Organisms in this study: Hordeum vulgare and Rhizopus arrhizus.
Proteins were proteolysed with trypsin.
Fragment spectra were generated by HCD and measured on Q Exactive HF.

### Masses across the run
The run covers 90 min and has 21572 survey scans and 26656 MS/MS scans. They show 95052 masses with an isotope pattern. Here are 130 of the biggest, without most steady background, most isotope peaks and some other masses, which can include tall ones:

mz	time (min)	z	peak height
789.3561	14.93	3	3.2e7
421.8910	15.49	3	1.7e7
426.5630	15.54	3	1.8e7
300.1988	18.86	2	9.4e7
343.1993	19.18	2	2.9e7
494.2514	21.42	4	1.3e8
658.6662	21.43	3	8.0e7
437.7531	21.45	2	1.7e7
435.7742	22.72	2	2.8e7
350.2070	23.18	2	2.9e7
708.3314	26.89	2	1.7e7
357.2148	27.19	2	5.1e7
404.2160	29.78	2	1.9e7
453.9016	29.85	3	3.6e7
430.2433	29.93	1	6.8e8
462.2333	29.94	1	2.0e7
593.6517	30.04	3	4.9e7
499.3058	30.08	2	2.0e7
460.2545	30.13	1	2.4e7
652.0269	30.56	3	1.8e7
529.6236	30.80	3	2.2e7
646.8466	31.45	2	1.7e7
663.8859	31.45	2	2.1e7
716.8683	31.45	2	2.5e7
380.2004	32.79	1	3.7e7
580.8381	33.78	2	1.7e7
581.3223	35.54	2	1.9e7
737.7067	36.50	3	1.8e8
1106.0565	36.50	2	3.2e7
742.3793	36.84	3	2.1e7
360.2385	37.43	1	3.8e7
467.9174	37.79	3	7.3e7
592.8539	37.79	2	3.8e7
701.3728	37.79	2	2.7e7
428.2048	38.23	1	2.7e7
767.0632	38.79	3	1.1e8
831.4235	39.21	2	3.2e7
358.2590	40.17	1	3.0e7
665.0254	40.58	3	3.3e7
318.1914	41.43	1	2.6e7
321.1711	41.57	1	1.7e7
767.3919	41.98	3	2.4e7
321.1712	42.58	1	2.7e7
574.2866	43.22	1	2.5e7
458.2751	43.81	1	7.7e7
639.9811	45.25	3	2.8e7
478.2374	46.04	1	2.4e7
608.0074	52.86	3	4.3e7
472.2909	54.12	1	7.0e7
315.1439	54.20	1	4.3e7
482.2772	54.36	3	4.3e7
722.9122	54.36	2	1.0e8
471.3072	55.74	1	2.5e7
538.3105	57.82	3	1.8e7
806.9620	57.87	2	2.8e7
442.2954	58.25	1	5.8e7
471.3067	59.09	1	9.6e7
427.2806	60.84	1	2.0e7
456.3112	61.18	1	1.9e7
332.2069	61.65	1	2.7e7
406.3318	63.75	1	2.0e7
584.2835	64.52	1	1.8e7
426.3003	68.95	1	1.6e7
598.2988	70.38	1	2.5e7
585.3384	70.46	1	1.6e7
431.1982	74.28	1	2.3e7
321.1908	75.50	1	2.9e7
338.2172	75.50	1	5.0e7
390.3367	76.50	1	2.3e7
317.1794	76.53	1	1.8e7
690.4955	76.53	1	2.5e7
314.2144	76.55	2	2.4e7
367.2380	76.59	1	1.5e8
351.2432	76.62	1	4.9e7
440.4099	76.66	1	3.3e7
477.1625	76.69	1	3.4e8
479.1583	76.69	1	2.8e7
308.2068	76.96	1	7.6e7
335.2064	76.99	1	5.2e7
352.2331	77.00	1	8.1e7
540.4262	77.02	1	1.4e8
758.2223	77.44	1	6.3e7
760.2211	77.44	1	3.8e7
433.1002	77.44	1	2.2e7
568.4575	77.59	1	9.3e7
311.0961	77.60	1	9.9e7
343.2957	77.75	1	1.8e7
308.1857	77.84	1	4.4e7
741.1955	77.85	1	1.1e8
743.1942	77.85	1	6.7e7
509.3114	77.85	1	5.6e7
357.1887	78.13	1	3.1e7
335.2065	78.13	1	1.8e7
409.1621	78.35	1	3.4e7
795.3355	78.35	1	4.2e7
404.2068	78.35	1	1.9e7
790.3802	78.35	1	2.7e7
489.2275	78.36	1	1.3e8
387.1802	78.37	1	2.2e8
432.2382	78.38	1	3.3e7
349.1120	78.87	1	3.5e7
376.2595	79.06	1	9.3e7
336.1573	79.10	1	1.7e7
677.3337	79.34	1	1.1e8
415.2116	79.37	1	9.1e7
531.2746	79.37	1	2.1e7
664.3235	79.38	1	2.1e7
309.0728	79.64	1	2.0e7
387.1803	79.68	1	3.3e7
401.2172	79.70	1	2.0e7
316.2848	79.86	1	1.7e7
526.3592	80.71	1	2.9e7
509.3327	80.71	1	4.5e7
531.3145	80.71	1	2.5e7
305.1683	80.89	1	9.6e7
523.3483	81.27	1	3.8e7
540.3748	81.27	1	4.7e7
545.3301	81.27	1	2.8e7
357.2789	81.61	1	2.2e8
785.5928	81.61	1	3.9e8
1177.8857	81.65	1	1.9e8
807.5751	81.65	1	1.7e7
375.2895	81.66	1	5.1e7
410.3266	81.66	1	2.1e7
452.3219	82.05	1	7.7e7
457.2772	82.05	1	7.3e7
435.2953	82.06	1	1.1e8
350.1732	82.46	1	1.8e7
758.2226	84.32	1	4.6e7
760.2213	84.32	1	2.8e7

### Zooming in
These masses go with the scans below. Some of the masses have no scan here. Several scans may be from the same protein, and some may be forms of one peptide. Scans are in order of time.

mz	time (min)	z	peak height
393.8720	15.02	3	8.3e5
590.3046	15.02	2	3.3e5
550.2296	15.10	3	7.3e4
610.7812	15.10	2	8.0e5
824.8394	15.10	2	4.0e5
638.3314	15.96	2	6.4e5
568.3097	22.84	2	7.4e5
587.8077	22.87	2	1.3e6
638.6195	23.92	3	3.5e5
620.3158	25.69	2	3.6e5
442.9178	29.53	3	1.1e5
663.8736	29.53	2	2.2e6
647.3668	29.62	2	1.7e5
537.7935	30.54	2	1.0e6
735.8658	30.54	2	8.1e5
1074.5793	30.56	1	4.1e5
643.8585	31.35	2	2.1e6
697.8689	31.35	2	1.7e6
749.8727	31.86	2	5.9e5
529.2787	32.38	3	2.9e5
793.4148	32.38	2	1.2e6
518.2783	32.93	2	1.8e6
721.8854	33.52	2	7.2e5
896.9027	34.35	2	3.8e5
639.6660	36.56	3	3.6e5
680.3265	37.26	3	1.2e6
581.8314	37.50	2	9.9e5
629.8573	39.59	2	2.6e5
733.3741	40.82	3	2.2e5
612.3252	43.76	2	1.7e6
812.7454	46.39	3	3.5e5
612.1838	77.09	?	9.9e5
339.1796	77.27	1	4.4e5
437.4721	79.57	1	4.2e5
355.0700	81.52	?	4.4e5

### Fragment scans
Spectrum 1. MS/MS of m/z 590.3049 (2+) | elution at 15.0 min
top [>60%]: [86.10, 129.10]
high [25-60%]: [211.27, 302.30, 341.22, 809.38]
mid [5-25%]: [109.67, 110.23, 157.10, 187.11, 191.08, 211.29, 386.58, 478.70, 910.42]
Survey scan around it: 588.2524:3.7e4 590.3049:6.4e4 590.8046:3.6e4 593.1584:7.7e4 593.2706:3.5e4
Peptide matches:
#1 GVLTDEHSPPK (prob. 0.90)
Source protein: Endothelin-converting enzyme 1 (G6F51_010213, A0A9P6Y284)
Marked peaks:
imm(L/I): 86.10
a2: 129.10
b2: 157.10
y3: 341.22
y7: 809.38
y8: 910.42

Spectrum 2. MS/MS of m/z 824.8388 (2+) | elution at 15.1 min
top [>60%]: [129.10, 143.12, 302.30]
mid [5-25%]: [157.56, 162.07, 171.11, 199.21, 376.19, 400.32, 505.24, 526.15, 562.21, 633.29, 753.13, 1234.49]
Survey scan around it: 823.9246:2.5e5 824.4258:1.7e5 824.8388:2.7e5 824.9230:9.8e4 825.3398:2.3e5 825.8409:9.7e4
Peptide matches:
#1 GIEDDENNEQENSR (prob. 0.90)
Source protein: Endothelin-converting enzyme 1 (G6F51_010213, A0A9P6Y284)
Marked peaks:
a2: 143.12
b2: 171.11
y3: 376.19
y4: 505.24
y5: 633.29
y10: 1234.49

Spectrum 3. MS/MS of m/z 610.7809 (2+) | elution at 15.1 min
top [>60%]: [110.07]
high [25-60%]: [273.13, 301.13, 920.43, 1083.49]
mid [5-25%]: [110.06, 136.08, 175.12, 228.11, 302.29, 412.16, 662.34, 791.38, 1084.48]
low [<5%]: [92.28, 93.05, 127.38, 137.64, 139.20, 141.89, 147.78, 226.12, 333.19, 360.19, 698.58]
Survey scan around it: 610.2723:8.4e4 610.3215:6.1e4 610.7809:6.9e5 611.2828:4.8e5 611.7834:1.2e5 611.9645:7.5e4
Peptide matches:
#1 HYEESLESAR (prob. 0.99)
Source protein: Ricin B lectin domain-containing protein (G6F51_003906, A0A9P7CDP2)
Marked peaks:
imm(H): 110.07
imm(Y): 136.08
y1: 175.12
a2: 273.13
b2: 301.13
y3: 333.19
b3-H2O: 412.16
y6: 662.34
y7: 791.38
y8: 920.43
y9: 1083.49

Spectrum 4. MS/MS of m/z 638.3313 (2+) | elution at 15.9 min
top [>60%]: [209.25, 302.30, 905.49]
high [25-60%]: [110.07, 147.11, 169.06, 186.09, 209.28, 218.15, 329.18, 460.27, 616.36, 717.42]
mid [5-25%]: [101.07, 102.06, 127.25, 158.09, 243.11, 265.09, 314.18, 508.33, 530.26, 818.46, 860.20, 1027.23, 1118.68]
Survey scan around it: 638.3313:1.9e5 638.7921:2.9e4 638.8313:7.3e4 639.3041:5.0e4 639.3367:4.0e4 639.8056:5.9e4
Peptide matches:
#1 ANGQSTTGVLEAK (prob. 0.99)
Source protein: Ricin B lectin domain-containing protein (G6F51_003906, A0A9P7CDP2)
Marked peaks:
imm(Q): 101.07
imm(E): 102.06
y1: 147.11
a2: 158.09
b2-NH3: 169.06
b2: 186.09
y2: 218.15
b3: 243.11
y3-H2O: 329.18
y4: 460.27
y6: 616.36
y7: 717.42
y8: 818.46
y9: 905.49

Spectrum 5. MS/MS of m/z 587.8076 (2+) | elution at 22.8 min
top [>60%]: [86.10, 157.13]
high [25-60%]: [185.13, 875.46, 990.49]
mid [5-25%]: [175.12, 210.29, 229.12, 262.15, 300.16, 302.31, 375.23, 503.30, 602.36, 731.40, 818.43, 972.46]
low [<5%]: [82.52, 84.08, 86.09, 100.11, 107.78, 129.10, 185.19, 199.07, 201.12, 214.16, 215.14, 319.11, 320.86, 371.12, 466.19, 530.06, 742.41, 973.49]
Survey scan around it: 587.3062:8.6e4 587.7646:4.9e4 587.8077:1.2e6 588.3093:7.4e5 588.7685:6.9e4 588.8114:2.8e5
Peptide matches:
#1 ALDGSEVQLSR (prob. 0.99)
Source protein: Ricin B lectin domain-containing protein (G6F51_003906, A0A9P7CDP2)
Marked peaks:
imm(L/I): 86.10
a2: 157.13
y1: 175.12
b2: 185.13
internal-LS: 201.12
internal-LD: 229.12
y2: 262.15
b3: 300.16
y3: 375.23
y4: 503.30
y5: 602.36
y6: 731.40
y7: 818.43
y8: 875.46
y9-H2O: 972.46
y9: 990.49

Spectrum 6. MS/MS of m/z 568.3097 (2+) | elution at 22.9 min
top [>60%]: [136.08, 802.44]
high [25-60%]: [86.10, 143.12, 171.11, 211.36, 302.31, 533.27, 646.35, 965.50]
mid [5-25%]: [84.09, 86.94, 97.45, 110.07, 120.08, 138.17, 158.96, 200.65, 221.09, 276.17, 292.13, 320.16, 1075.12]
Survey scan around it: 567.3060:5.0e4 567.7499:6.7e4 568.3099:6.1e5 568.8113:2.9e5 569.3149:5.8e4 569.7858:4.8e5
Peptide matches:
#1 VAYGVIQETR (prob. 0.99)
Source protein: Ricin B lectin domain-containing protein (G6F51_003906, A0A9P7CDP2)
Marked peaks:
imm(L/I): 86.10
imm(Y): 136.08
a2: 143.12
b2: 171.11
internal-YG: 221.09
y2: 276.17
internal-AYG: 292.13
internal-YGV: 320.16
y4: 533.27
y5: 646.35
y7: 802.44
y8: 965.50

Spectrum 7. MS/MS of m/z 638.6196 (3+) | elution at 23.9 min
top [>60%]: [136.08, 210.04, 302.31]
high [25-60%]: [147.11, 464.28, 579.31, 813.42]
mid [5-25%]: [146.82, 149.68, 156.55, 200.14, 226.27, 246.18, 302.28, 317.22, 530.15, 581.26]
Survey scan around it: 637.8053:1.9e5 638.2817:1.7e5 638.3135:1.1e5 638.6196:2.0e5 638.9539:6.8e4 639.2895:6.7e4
Peptide matches:
#1 LSHENM[Oxidation]DQEAYDFAVK at M+1 (prob. 0.90)
Source protein: Ricin B lectin domain-containing protein (G6F51_003906, A0A9P7CDP2)
Marked peaks:
imm(Y): 136.08
y1: 147.11
y2: 246.18
y3: 317.22
y4: 464.28
y5: 579.31
b5: 581.26
y7: 813.42

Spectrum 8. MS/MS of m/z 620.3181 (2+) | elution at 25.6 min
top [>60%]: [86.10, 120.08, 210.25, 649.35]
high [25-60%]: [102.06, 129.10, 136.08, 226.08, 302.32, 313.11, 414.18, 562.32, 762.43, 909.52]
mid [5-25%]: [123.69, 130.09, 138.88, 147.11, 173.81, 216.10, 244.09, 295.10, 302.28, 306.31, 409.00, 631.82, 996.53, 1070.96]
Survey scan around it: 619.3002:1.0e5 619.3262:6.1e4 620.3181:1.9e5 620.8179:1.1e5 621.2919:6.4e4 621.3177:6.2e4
Peptide matches:
#1 ENSFLSAGTSVK (prob. 0.95)
Source protein: Ricin B lectin domain-containing protein (G6F51_003906, A0A9P7CDP2)
Marked peaks:
imm(L/I): 86.10
a1: 102.06
imm(F): 120.08
y1-H2O: 129.10
y1-NH3: 130.09
y1: 147.11
a2: 216.10
b2-H2O: 226.08
b2: 244.09
b3-H2O: 313.11
y6: 562.32
y7: 649.35
y8: 762.43
y9: 909.52
y10: 996.53

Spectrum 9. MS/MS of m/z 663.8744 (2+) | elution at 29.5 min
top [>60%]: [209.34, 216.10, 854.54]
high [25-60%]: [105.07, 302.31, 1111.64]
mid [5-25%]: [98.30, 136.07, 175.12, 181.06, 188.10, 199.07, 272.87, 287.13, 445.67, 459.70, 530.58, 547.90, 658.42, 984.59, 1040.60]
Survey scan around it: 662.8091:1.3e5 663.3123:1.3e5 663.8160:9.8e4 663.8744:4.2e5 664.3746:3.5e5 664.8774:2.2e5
Peptide matches:
#1 SQAGEPVVIASIR (prob. 0.90)
Source protein: Ricin B lectin domain-containing protein (G6F51_003906, A0A9P7CDP2)
Marked peaks:
y1: 175.12
a2: 188.10
b2-NH3: 199.07
b2: 216.10
b3: 287.13
y6: 658.42
y8: 854.54
y10: 1040.60
y11: 1111.64

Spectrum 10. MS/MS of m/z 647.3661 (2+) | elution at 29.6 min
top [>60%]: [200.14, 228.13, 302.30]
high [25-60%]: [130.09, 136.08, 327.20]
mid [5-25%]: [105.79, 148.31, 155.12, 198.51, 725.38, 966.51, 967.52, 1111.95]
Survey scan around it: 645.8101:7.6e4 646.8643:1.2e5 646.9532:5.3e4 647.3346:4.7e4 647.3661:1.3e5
Peptide matches:
#1 NLVIQSSYQIK at M+1 (prob. 0.80)
Source protein: Ricin B lectin domain-containing protein (G6F51_003906, A0A9P7CDP2), if the peptide is right
Marked peaks:
y1-NH3: 130.09
imm(Y): 136.08
a2: 200.14
b2: 228.13
b3: 327.20
y6: 725.38
y8: 966.51
y8 isotope: 967.52

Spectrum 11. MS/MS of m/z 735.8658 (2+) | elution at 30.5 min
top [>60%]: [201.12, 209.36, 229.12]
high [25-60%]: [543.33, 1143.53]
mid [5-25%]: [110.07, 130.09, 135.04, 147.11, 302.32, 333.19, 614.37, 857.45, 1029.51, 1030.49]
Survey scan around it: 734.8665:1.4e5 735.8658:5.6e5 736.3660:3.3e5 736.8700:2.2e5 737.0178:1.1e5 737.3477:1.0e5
Peptide matches:
#1 VEVNGDNEAPLWK (prob. 0.99)
Source protein: Glutathione peroxidase (G6F51_010513, A0A9P7C6C5)
Marked peaks:
y1-NH3: 130.09
y1: 147.11
a2: 201.12
b2: 229.12
y2: 333.19
y4: 543.33
y5: 614.37
y7: 857.45
y9: 1029.51
y10: 1143.53

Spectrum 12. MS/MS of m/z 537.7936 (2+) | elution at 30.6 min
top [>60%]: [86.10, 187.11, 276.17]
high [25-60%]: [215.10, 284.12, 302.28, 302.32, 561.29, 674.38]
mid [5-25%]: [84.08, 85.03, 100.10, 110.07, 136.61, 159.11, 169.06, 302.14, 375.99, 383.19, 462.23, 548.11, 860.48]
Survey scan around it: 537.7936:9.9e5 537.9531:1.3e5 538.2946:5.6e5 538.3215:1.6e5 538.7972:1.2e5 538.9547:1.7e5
Peptide matches:
#1 DVSVLVADTR (prob. 0.99)
Source protein: Ricin B lectin domain-containing protein (G6F51_003906, A0A9P7CDP2)
Marked peaks:
imm(L/I): 86.10
a2: 187.11
b2: 215.10
y2: 276.17
b3-H2O: 284.12
b3: 302.14
b4-H2O: 383.19
y4: 462.23
y5: 561.29
y6: 674.38
y8: 860.48

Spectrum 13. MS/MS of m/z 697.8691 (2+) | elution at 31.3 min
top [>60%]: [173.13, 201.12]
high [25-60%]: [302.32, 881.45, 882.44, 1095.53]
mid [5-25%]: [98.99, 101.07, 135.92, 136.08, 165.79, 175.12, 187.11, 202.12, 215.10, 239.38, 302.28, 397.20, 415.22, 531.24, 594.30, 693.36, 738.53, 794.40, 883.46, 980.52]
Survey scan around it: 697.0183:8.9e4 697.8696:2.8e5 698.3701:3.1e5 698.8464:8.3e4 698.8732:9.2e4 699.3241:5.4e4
Peptide matches:
#1 SLVDVSTVQQYR (prob. 0.99)
Source protein: Ricin B lectin domain-containing protein (G6F51_003906, A0A9P7CDP2)
Marked peaks:
imm(Q): 101.07
imm(Y): 136.08
a2: 173.13
y1: 175.12
internal-VS: 187.11
b2: 201.12
b2 isotope: 202.12
internal-VD: 215.10
b4-H2O: 397.20
b4: 415.22
y4: 594.30
y5: 693.36
y6: 794.40
y7: 881.45
y8: 980.52
y9: 1095.53

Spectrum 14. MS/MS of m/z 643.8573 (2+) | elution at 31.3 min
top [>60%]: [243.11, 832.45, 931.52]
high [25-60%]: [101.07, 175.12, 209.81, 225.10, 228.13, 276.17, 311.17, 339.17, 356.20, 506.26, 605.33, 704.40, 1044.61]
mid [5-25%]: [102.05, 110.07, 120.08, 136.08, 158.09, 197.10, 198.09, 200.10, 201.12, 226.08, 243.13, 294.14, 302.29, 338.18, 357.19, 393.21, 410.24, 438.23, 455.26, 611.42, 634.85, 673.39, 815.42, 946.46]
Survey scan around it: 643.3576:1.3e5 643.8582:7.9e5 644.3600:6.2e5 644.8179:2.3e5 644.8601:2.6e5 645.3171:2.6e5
Peptide matches:
#1 QNIVQVVTETR (prob. 0.99)
Source protein: Ricin B lectin domain-containing protein (G6F51_003906, A0A9P7CDP2)
Marked peaks:
a1: 101.07
imm(E): 102.05
y1-NH3: 158.09
y1: 175.12
internal-VT: 201.12
b2-H2O: 225.10
b2-NH3: 226.08
internal-NI: 228.13
b2: 243.11
y2: 276.17
b3-H2O: 338.18
b3-NH3: 339.17
b3: 356.20
b4-NH3: 438.23
b4: 455.26
y4: 506.26
y5: 605.33
prec-H2O++: 634.85
y6: 704.40
y7-NH3: 815.42
y7: 832.45
y8: 931.52
y9: 1044.61

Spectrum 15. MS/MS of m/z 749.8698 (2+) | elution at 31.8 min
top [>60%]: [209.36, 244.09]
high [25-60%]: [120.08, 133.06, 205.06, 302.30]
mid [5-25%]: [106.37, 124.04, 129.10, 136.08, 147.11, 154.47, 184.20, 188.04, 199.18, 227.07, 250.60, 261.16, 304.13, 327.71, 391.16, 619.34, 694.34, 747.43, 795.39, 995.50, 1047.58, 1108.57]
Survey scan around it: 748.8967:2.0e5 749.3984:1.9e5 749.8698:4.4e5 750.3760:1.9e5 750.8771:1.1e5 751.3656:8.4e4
Peptide matches:
#1 DQFLSITSSSATNK (prob. 0.90)
Source protein: Ricin B lectin domain-containing protein (G6F51_003906, A0A9P7CDP2)
Marked peaks:
imm(F): 120.08
y1-H2O: 129.10
y1: 147.11
b2-NH3: 227.07
b2: 244.09
y2: 261.16
b3: 391.16
y7: 694.34
y8: 795.39
y10: 995.50
y11: 1108.57

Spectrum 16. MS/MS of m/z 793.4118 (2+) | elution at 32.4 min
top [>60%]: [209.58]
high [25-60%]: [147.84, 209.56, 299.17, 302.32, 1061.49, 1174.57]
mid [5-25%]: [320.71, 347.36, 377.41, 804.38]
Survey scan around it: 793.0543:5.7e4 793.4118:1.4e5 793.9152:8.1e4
Peptide matches:
#1 INALIQEANSDIER (prob. 0.90)
Source protein: Ricin B lectin domain-containing protein (G6F51_003906, A0A9P7CDP2)
Marked peaks:
b3: 299.17
y7: 804.38
y9: 1061.49
y10: 1174.57

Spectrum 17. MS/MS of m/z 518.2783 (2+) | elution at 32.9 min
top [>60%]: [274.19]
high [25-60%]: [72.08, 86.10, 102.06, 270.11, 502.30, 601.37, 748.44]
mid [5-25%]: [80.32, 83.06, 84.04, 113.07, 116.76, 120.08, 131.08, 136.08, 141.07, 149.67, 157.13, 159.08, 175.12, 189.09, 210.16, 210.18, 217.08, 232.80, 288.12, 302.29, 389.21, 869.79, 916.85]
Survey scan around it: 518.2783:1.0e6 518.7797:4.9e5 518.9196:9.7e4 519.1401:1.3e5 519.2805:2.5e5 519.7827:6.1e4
Peptide matches:
#1 ASEFVLDVR (prob. 0.99)
Source protein: Ricin B lectin domain-containing protein (G6F51_003906, A0A9P7CDP2)
Marked peaks:
imm(V): 72.08
imm(E-H2O): 84.04
imm(L/I): 86.10
imm(E): 102.06
imm(F): 120.08
a2: 131.08
b2-H2O: 141.07
b2: 159.08
y1: 175.12
internal-SE-CO: 189.09
internal-SE: 217.08
b3-H2O: 270.11
y2: 274.19
b3: 288.12
y3: 389.21
y4: 502.30
y5: 601.37
y6: 748.44

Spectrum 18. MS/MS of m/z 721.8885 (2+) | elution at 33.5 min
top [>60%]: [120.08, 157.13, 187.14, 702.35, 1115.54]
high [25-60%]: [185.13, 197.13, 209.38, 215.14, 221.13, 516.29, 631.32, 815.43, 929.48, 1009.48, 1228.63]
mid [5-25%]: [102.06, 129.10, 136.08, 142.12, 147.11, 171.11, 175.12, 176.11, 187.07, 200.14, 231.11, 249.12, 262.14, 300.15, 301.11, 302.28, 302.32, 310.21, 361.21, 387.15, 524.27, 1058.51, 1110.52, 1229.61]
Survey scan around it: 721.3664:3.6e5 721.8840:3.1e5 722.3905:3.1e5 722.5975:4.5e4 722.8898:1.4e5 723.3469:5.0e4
Peptide matches:
#1 LTLGENLADNGGLR (prob. 0.90)
Source protein: Endothelin-converting enzyme 1 (G6F51_010213, A0A9P6Y284)
Marked peaks:
imm(E): 102.06
internal-LA-CO: 157.13
internal-LG: 171.11
y1: 175.12
internal-LA: 185.13
internal-GE: 187.07
a2: 187.14
b2-H2O: 197.13
b2: 215.14
internal-LGE: 300.15
internal-GEN: 301.11
b3-H2O: 310.21
y5: 516.29
y6: 631.32
y7: 702.35
y8: 815.43
y9: 929.48
y10: 1058.51
y11: 1115.54
y12: 1228.63

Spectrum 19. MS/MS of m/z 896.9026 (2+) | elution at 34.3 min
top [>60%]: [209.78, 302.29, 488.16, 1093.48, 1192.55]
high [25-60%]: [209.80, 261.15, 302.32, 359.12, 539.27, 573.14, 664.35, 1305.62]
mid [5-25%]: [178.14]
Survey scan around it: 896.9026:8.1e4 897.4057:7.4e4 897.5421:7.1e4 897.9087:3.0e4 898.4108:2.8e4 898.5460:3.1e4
Peptide matches:
#1 DDQEIVGEQDVNFER (prob. 0.90)
Source protein: Ricin B lectin domain-containing protein (G6F51_003906, A0A9P7CDP2)
Marked peaks:
b3: 359.12
b4: 488.16
y9: 1093.48
y10: 1192.55
y11: 1305.62

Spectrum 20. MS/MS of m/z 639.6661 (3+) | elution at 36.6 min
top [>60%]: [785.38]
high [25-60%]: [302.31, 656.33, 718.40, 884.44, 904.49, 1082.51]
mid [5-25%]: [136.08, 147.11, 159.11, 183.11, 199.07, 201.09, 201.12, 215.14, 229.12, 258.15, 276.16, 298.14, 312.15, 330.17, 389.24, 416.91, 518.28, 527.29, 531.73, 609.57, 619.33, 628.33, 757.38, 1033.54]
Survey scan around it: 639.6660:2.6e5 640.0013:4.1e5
Peptide matches:
#1 RLEQEEVESVVTEIEK (prob. 0.99)
Source protein: Proteasome subunit alpha type (G6F51_001991, A0A9P6YL98)
Marked peaks:
y1: 147.11
internal-VT-H2O: 183.11
internal-VT: 201.12
internal-EV: 229.12
y2-H2O: 258.15
y2: 276.16
internal-VTE-H2O: 312.15
internal-VTE: 330.17
y3: 389.24
y4: 518.28
b4: 527.29
y5: 619.33
b5: 656.33
y6: 718.40
a6: 757.38
b6: 785.38
b7: 884.44
y8: 904.49
y9: 1033.54
b9-H2O: 1082.51

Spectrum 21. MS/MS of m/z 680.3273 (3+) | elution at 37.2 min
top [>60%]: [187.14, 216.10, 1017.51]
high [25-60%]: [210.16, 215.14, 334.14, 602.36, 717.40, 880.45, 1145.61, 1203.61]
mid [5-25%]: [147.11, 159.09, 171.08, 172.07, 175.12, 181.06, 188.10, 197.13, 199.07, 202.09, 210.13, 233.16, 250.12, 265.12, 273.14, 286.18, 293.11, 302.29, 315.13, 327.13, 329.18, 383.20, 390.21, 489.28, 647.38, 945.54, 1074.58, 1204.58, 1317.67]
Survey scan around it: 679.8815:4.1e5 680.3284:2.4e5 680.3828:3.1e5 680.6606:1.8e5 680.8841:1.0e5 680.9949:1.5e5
Peptide matches:
#1 TNYESQLWHYDIVTNR (prob. 0.99)
Source protein: Ricin B lectin domain-containing protein (G6F51_003906, A0A9P7CDP2)
Marked peaks:
imm(W): 159.09
y1: 175.12
a2: 188.10
b2-NH3: 199.07
b2: 216.10
internal-YE-CO: 265.12
internal-YE: 293.11
internal-SQL: 329.18
y3: 390.21
y4: 489.28
y5: 602.36
y6: 717.40
y7: 880.45
y8: 1017.51
y9: 1203.61

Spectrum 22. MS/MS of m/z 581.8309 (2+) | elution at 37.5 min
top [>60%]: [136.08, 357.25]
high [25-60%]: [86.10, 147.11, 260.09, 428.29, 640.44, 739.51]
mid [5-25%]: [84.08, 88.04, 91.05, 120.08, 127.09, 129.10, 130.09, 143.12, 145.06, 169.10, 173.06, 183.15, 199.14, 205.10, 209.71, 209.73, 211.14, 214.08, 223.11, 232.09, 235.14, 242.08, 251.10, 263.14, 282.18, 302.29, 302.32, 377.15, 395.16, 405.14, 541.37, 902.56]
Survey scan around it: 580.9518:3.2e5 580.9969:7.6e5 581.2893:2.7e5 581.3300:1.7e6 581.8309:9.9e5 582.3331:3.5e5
Peptide matches:
#1 DGSYVVLAPIK at M+1 (prob. 0.99)
Source protein: Ricin B lectin domain-containing protein (G6F51_003906, A0A9P7CDP2)
Marked peaks:
imm(K-NH3): 84.08
imm(L/I): 86.10
a1: 88.04
y1-H2O: 129.10
y1-NH3: 130.09
imm(Y): 136.08
a2: 145.06
y1: 147.11
internal-AP: 169.10
b2: 173.06
internal-PI-CO: 183.15
internal-VV: 199.14
internal-PI: 211.14
internal-SY-CO: 223.11
a3: 232.09
internal-YV-CO: 235.14
b3-H2O: 242.08
internal-SY: 251.10
b3: 260.09
internal-YV: 263.14
internal-LAP: 282.18
y3: 357.25
b4-H2O: 405.14
y4: 428.29
y5: 541.37
y6: 640.44
y7: 739.51
y8: 902.56

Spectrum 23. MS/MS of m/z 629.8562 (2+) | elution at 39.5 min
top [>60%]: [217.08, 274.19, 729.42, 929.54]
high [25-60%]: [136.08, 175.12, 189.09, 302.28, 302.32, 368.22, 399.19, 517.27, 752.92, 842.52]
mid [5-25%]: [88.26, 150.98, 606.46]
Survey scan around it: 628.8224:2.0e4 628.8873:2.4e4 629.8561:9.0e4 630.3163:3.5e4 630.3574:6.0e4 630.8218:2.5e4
Peptide matches:
#1 SELSLVIQDVR (prob. 0.99)
Source protein: Ricin B lectin domain-containing protein (G6F51_003906, A0A9P7CDP2)
Marked peaks:
y1: 175.12
a2: 189.09
b2: 217.08
y2: 274.19
b4-H2O: 399.19
y4: 517.27
y6: 729.42
y7: 842.52
y8: 929.54

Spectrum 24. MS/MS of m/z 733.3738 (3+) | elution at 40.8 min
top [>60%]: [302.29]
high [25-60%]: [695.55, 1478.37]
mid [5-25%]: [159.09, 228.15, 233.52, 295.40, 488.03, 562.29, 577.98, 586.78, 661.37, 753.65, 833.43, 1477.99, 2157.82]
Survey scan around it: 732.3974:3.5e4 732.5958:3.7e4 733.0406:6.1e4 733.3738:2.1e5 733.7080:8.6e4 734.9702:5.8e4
Peptide matches:
#1 HQQEVLSWVEQTAVSQATR at M+1 (prob. 0.60)
Source protein: Ricin B lectin domain-containing protein (G6F51_003906, A0A9P7CDP2), if the peptide is right
Marked peaks:
imm(W): 159.09
y5: 562.29
y6: 661.37
y8: 833.43

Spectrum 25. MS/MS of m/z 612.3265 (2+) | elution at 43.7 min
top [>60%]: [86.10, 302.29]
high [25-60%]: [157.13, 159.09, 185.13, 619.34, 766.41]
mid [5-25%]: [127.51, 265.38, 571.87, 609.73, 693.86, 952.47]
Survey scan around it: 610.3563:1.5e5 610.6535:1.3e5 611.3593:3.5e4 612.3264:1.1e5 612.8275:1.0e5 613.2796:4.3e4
Peptide matches:
#1 LASWFTEITR (prob. 0.90)
Source protein: Ricin B lectin domain-containing protein (G6F51_003906, A0A9P7CDP2)
Marked peaks:
imm(L/I): 86.10
a2: 157.13
imm(W): 159.09
b2: 185.13
y5: 619.34
y6: 766.41
y7: 952.47

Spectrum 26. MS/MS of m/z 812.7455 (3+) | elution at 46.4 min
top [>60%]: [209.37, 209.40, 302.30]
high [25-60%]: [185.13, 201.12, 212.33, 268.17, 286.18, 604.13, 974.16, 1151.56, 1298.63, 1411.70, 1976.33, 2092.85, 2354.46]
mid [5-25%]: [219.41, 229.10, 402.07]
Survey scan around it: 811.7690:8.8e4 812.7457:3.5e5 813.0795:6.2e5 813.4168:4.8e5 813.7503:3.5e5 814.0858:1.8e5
Peptide matches:
#1 ALTVFSPDGHLFQVEYASEAVR (prob. 0.60)
Source protein: Proteasome subunit alpha type (G6F51_001991, A0A9P6YL98), if the peptide is right
Marked peaks:
b2: 185.13
b3-H2O: 268.17
b3: 286.18
y10: 1151.56
y11: 1298.63
y12: 1411.70

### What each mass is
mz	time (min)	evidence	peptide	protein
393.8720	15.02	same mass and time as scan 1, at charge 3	GVLTDEHSPPK	Endothelin-converting enzyme 1 (A0A9P6Y284)
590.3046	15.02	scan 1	GVLTDEHSPPK	Endothelin-converting enzyme 1 (A0A9P6Y284)
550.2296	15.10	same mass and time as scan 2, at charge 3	GIEDDENNEQENSR	Endothelin-converting enzyme 1 (A0A9P6Y284)
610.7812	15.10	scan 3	HYEESLESAR	Ricin B lectin domain-containing protein (A0A9P7CDP2)
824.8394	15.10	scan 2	GIEDDENNEQENSR	Endothelin-converting enzyme 1 (A0A9P6Y284)
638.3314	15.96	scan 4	ANGQSTTGVLEAK	Ricin B lectin domain-containing protein (A0A9P7CDP2)
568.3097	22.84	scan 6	VAYGVIQETR	Ricin B lectin domain-containing protein (A0A9P7CDP2)
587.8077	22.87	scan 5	ALDGSEVQLSR	Ricin B lectin domain-containing protein (A0A9P7CDP2)
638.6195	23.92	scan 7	LSHENM[Oxidation]DQEAYDFAVK at M+1	Ricin B lectin domain-containing protein (A0A9P7CDP2)
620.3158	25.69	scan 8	ENSFLSAGTSVK	Ricin B lectin domain-containing protein (A0A9P7CDP2)
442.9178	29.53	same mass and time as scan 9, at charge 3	SQAGEPVVIASIR	Ricin B lectin domain-containing protein (A0A9P7CDP2)
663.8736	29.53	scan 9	SQAGEPVVIASIR	Ricin B lectin domain-containing protein (A0A9P7CDP2)
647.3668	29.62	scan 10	NLVIQSSYQIK at M+1 (uncertain)	Ricin B lectin domain-containing protein (A0A9P7CDP2), if the peptide is right
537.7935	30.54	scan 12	DVSVLVADTR	Ricin B lectin domain-containing protein (A0A9P7CDP2)
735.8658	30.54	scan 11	VEVNGDNEAPLWK	Glutathione peroxidase (A0A9P7C6C5)
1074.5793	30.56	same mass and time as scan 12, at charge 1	DVSVLVADTR	Ricin B lectin domain-containing protein (A0A9P7CDP2)
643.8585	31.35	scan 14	QNIVQVVTETR	Ricin B lectin domain-containing protein (A0A9P7CDP2)
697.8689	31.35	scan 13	SLVDVSTVQQYR	Ricin B lectin domain-containing protein (A0A9P7CDP2)
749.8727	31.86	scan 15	DQFLSITSSSATNK	Ricin B lectin domain-containing protein (A0A9P7CDP2)
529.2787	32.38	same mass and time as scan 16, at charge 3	INALIQEANSDIER	Ricin B lectin domain-containing protein (A0A9P7CDP2)
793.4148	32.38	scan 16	INALIQEANSDIER	Ricin B lectin domain-containing protein (A0A9P7CDP2)
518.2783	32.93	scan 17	ASEFVLDVR	Ricin B lectin domain-containing protein (A0A9P7CDP2)
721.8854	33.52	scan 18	LTLGENLADNGGLR	Endothelin-converting enzyme 1 (A0A9P6Y284)
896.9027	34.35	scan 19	DDQEIVGEQDVNFER	Ricin B lectin domain-containing protein (A0A9P7CDP2)
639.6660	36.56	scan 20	RLEQEEVESVVTEIEK	Proteasome subunit alpha type (A0A9P6YL98)
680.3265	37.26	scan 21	TNYESQLWHYDIVTNR	Ricin B lectin domain-containing protein (A0A9P7CDP2)
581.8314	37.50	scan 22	DGSYVVLAPIK at M+1	Ricin B lectin domain-containing protein (A0A9P7CDP2)
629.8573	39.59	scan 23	SELSLVIQDVR	Ricin B lectin domain-containing protein (A0A9P7CDP2)
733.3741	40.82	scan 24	HQQEVLSWVEQTAVSQATR at M+1 (uncertain)	Ricin B lectin domain-containing protein (A0A9P7CDP2), if the peptide is right
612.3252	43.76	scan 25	LASWFTEITR	Ricin B lectin domain-containing protein (A0A9P7CDP2)
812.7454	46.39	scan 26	ALTVFSPDGHLFQVEYASEAVR (uncertain)	Proteasome subunit alpha type (A0A9P6YL98), if the peptide is right
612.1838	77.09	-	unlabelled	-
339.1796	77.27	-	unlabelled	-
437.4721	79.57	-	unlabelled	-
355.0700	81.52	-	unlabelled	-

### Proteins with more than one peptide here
- Scans 1, 2 and 18: 3 peptides of Endothelin-converting enzyme 1 (G6F51_010213, A0A9P6Y284). These scans cover residues 13-26, 679-692 and 748-758 of its 948 residues.
- Scans 3, 4, 5, 6, 7, 8, 9, 12, 13, 14, 15, 16, 17, 19, 21, 22, 23 and 25: 18 peptides of Ricin B lectin domain-containing protein (G6F51_003906, A0A9P7CDP2). These scans cover residues 25-37, 239-254, 418-426, 1002-1012, 1033-1045, 1454-1464, 1650-1661, 2447-2456, 3474-3484, 3512-3521, 3972-3983, 4286-4299, 4482-4507, 4583-4597, 4828-4837, 5311-5321 and 5389-5402 of its 5771 residues. Scans 10 and 24 may belong here too.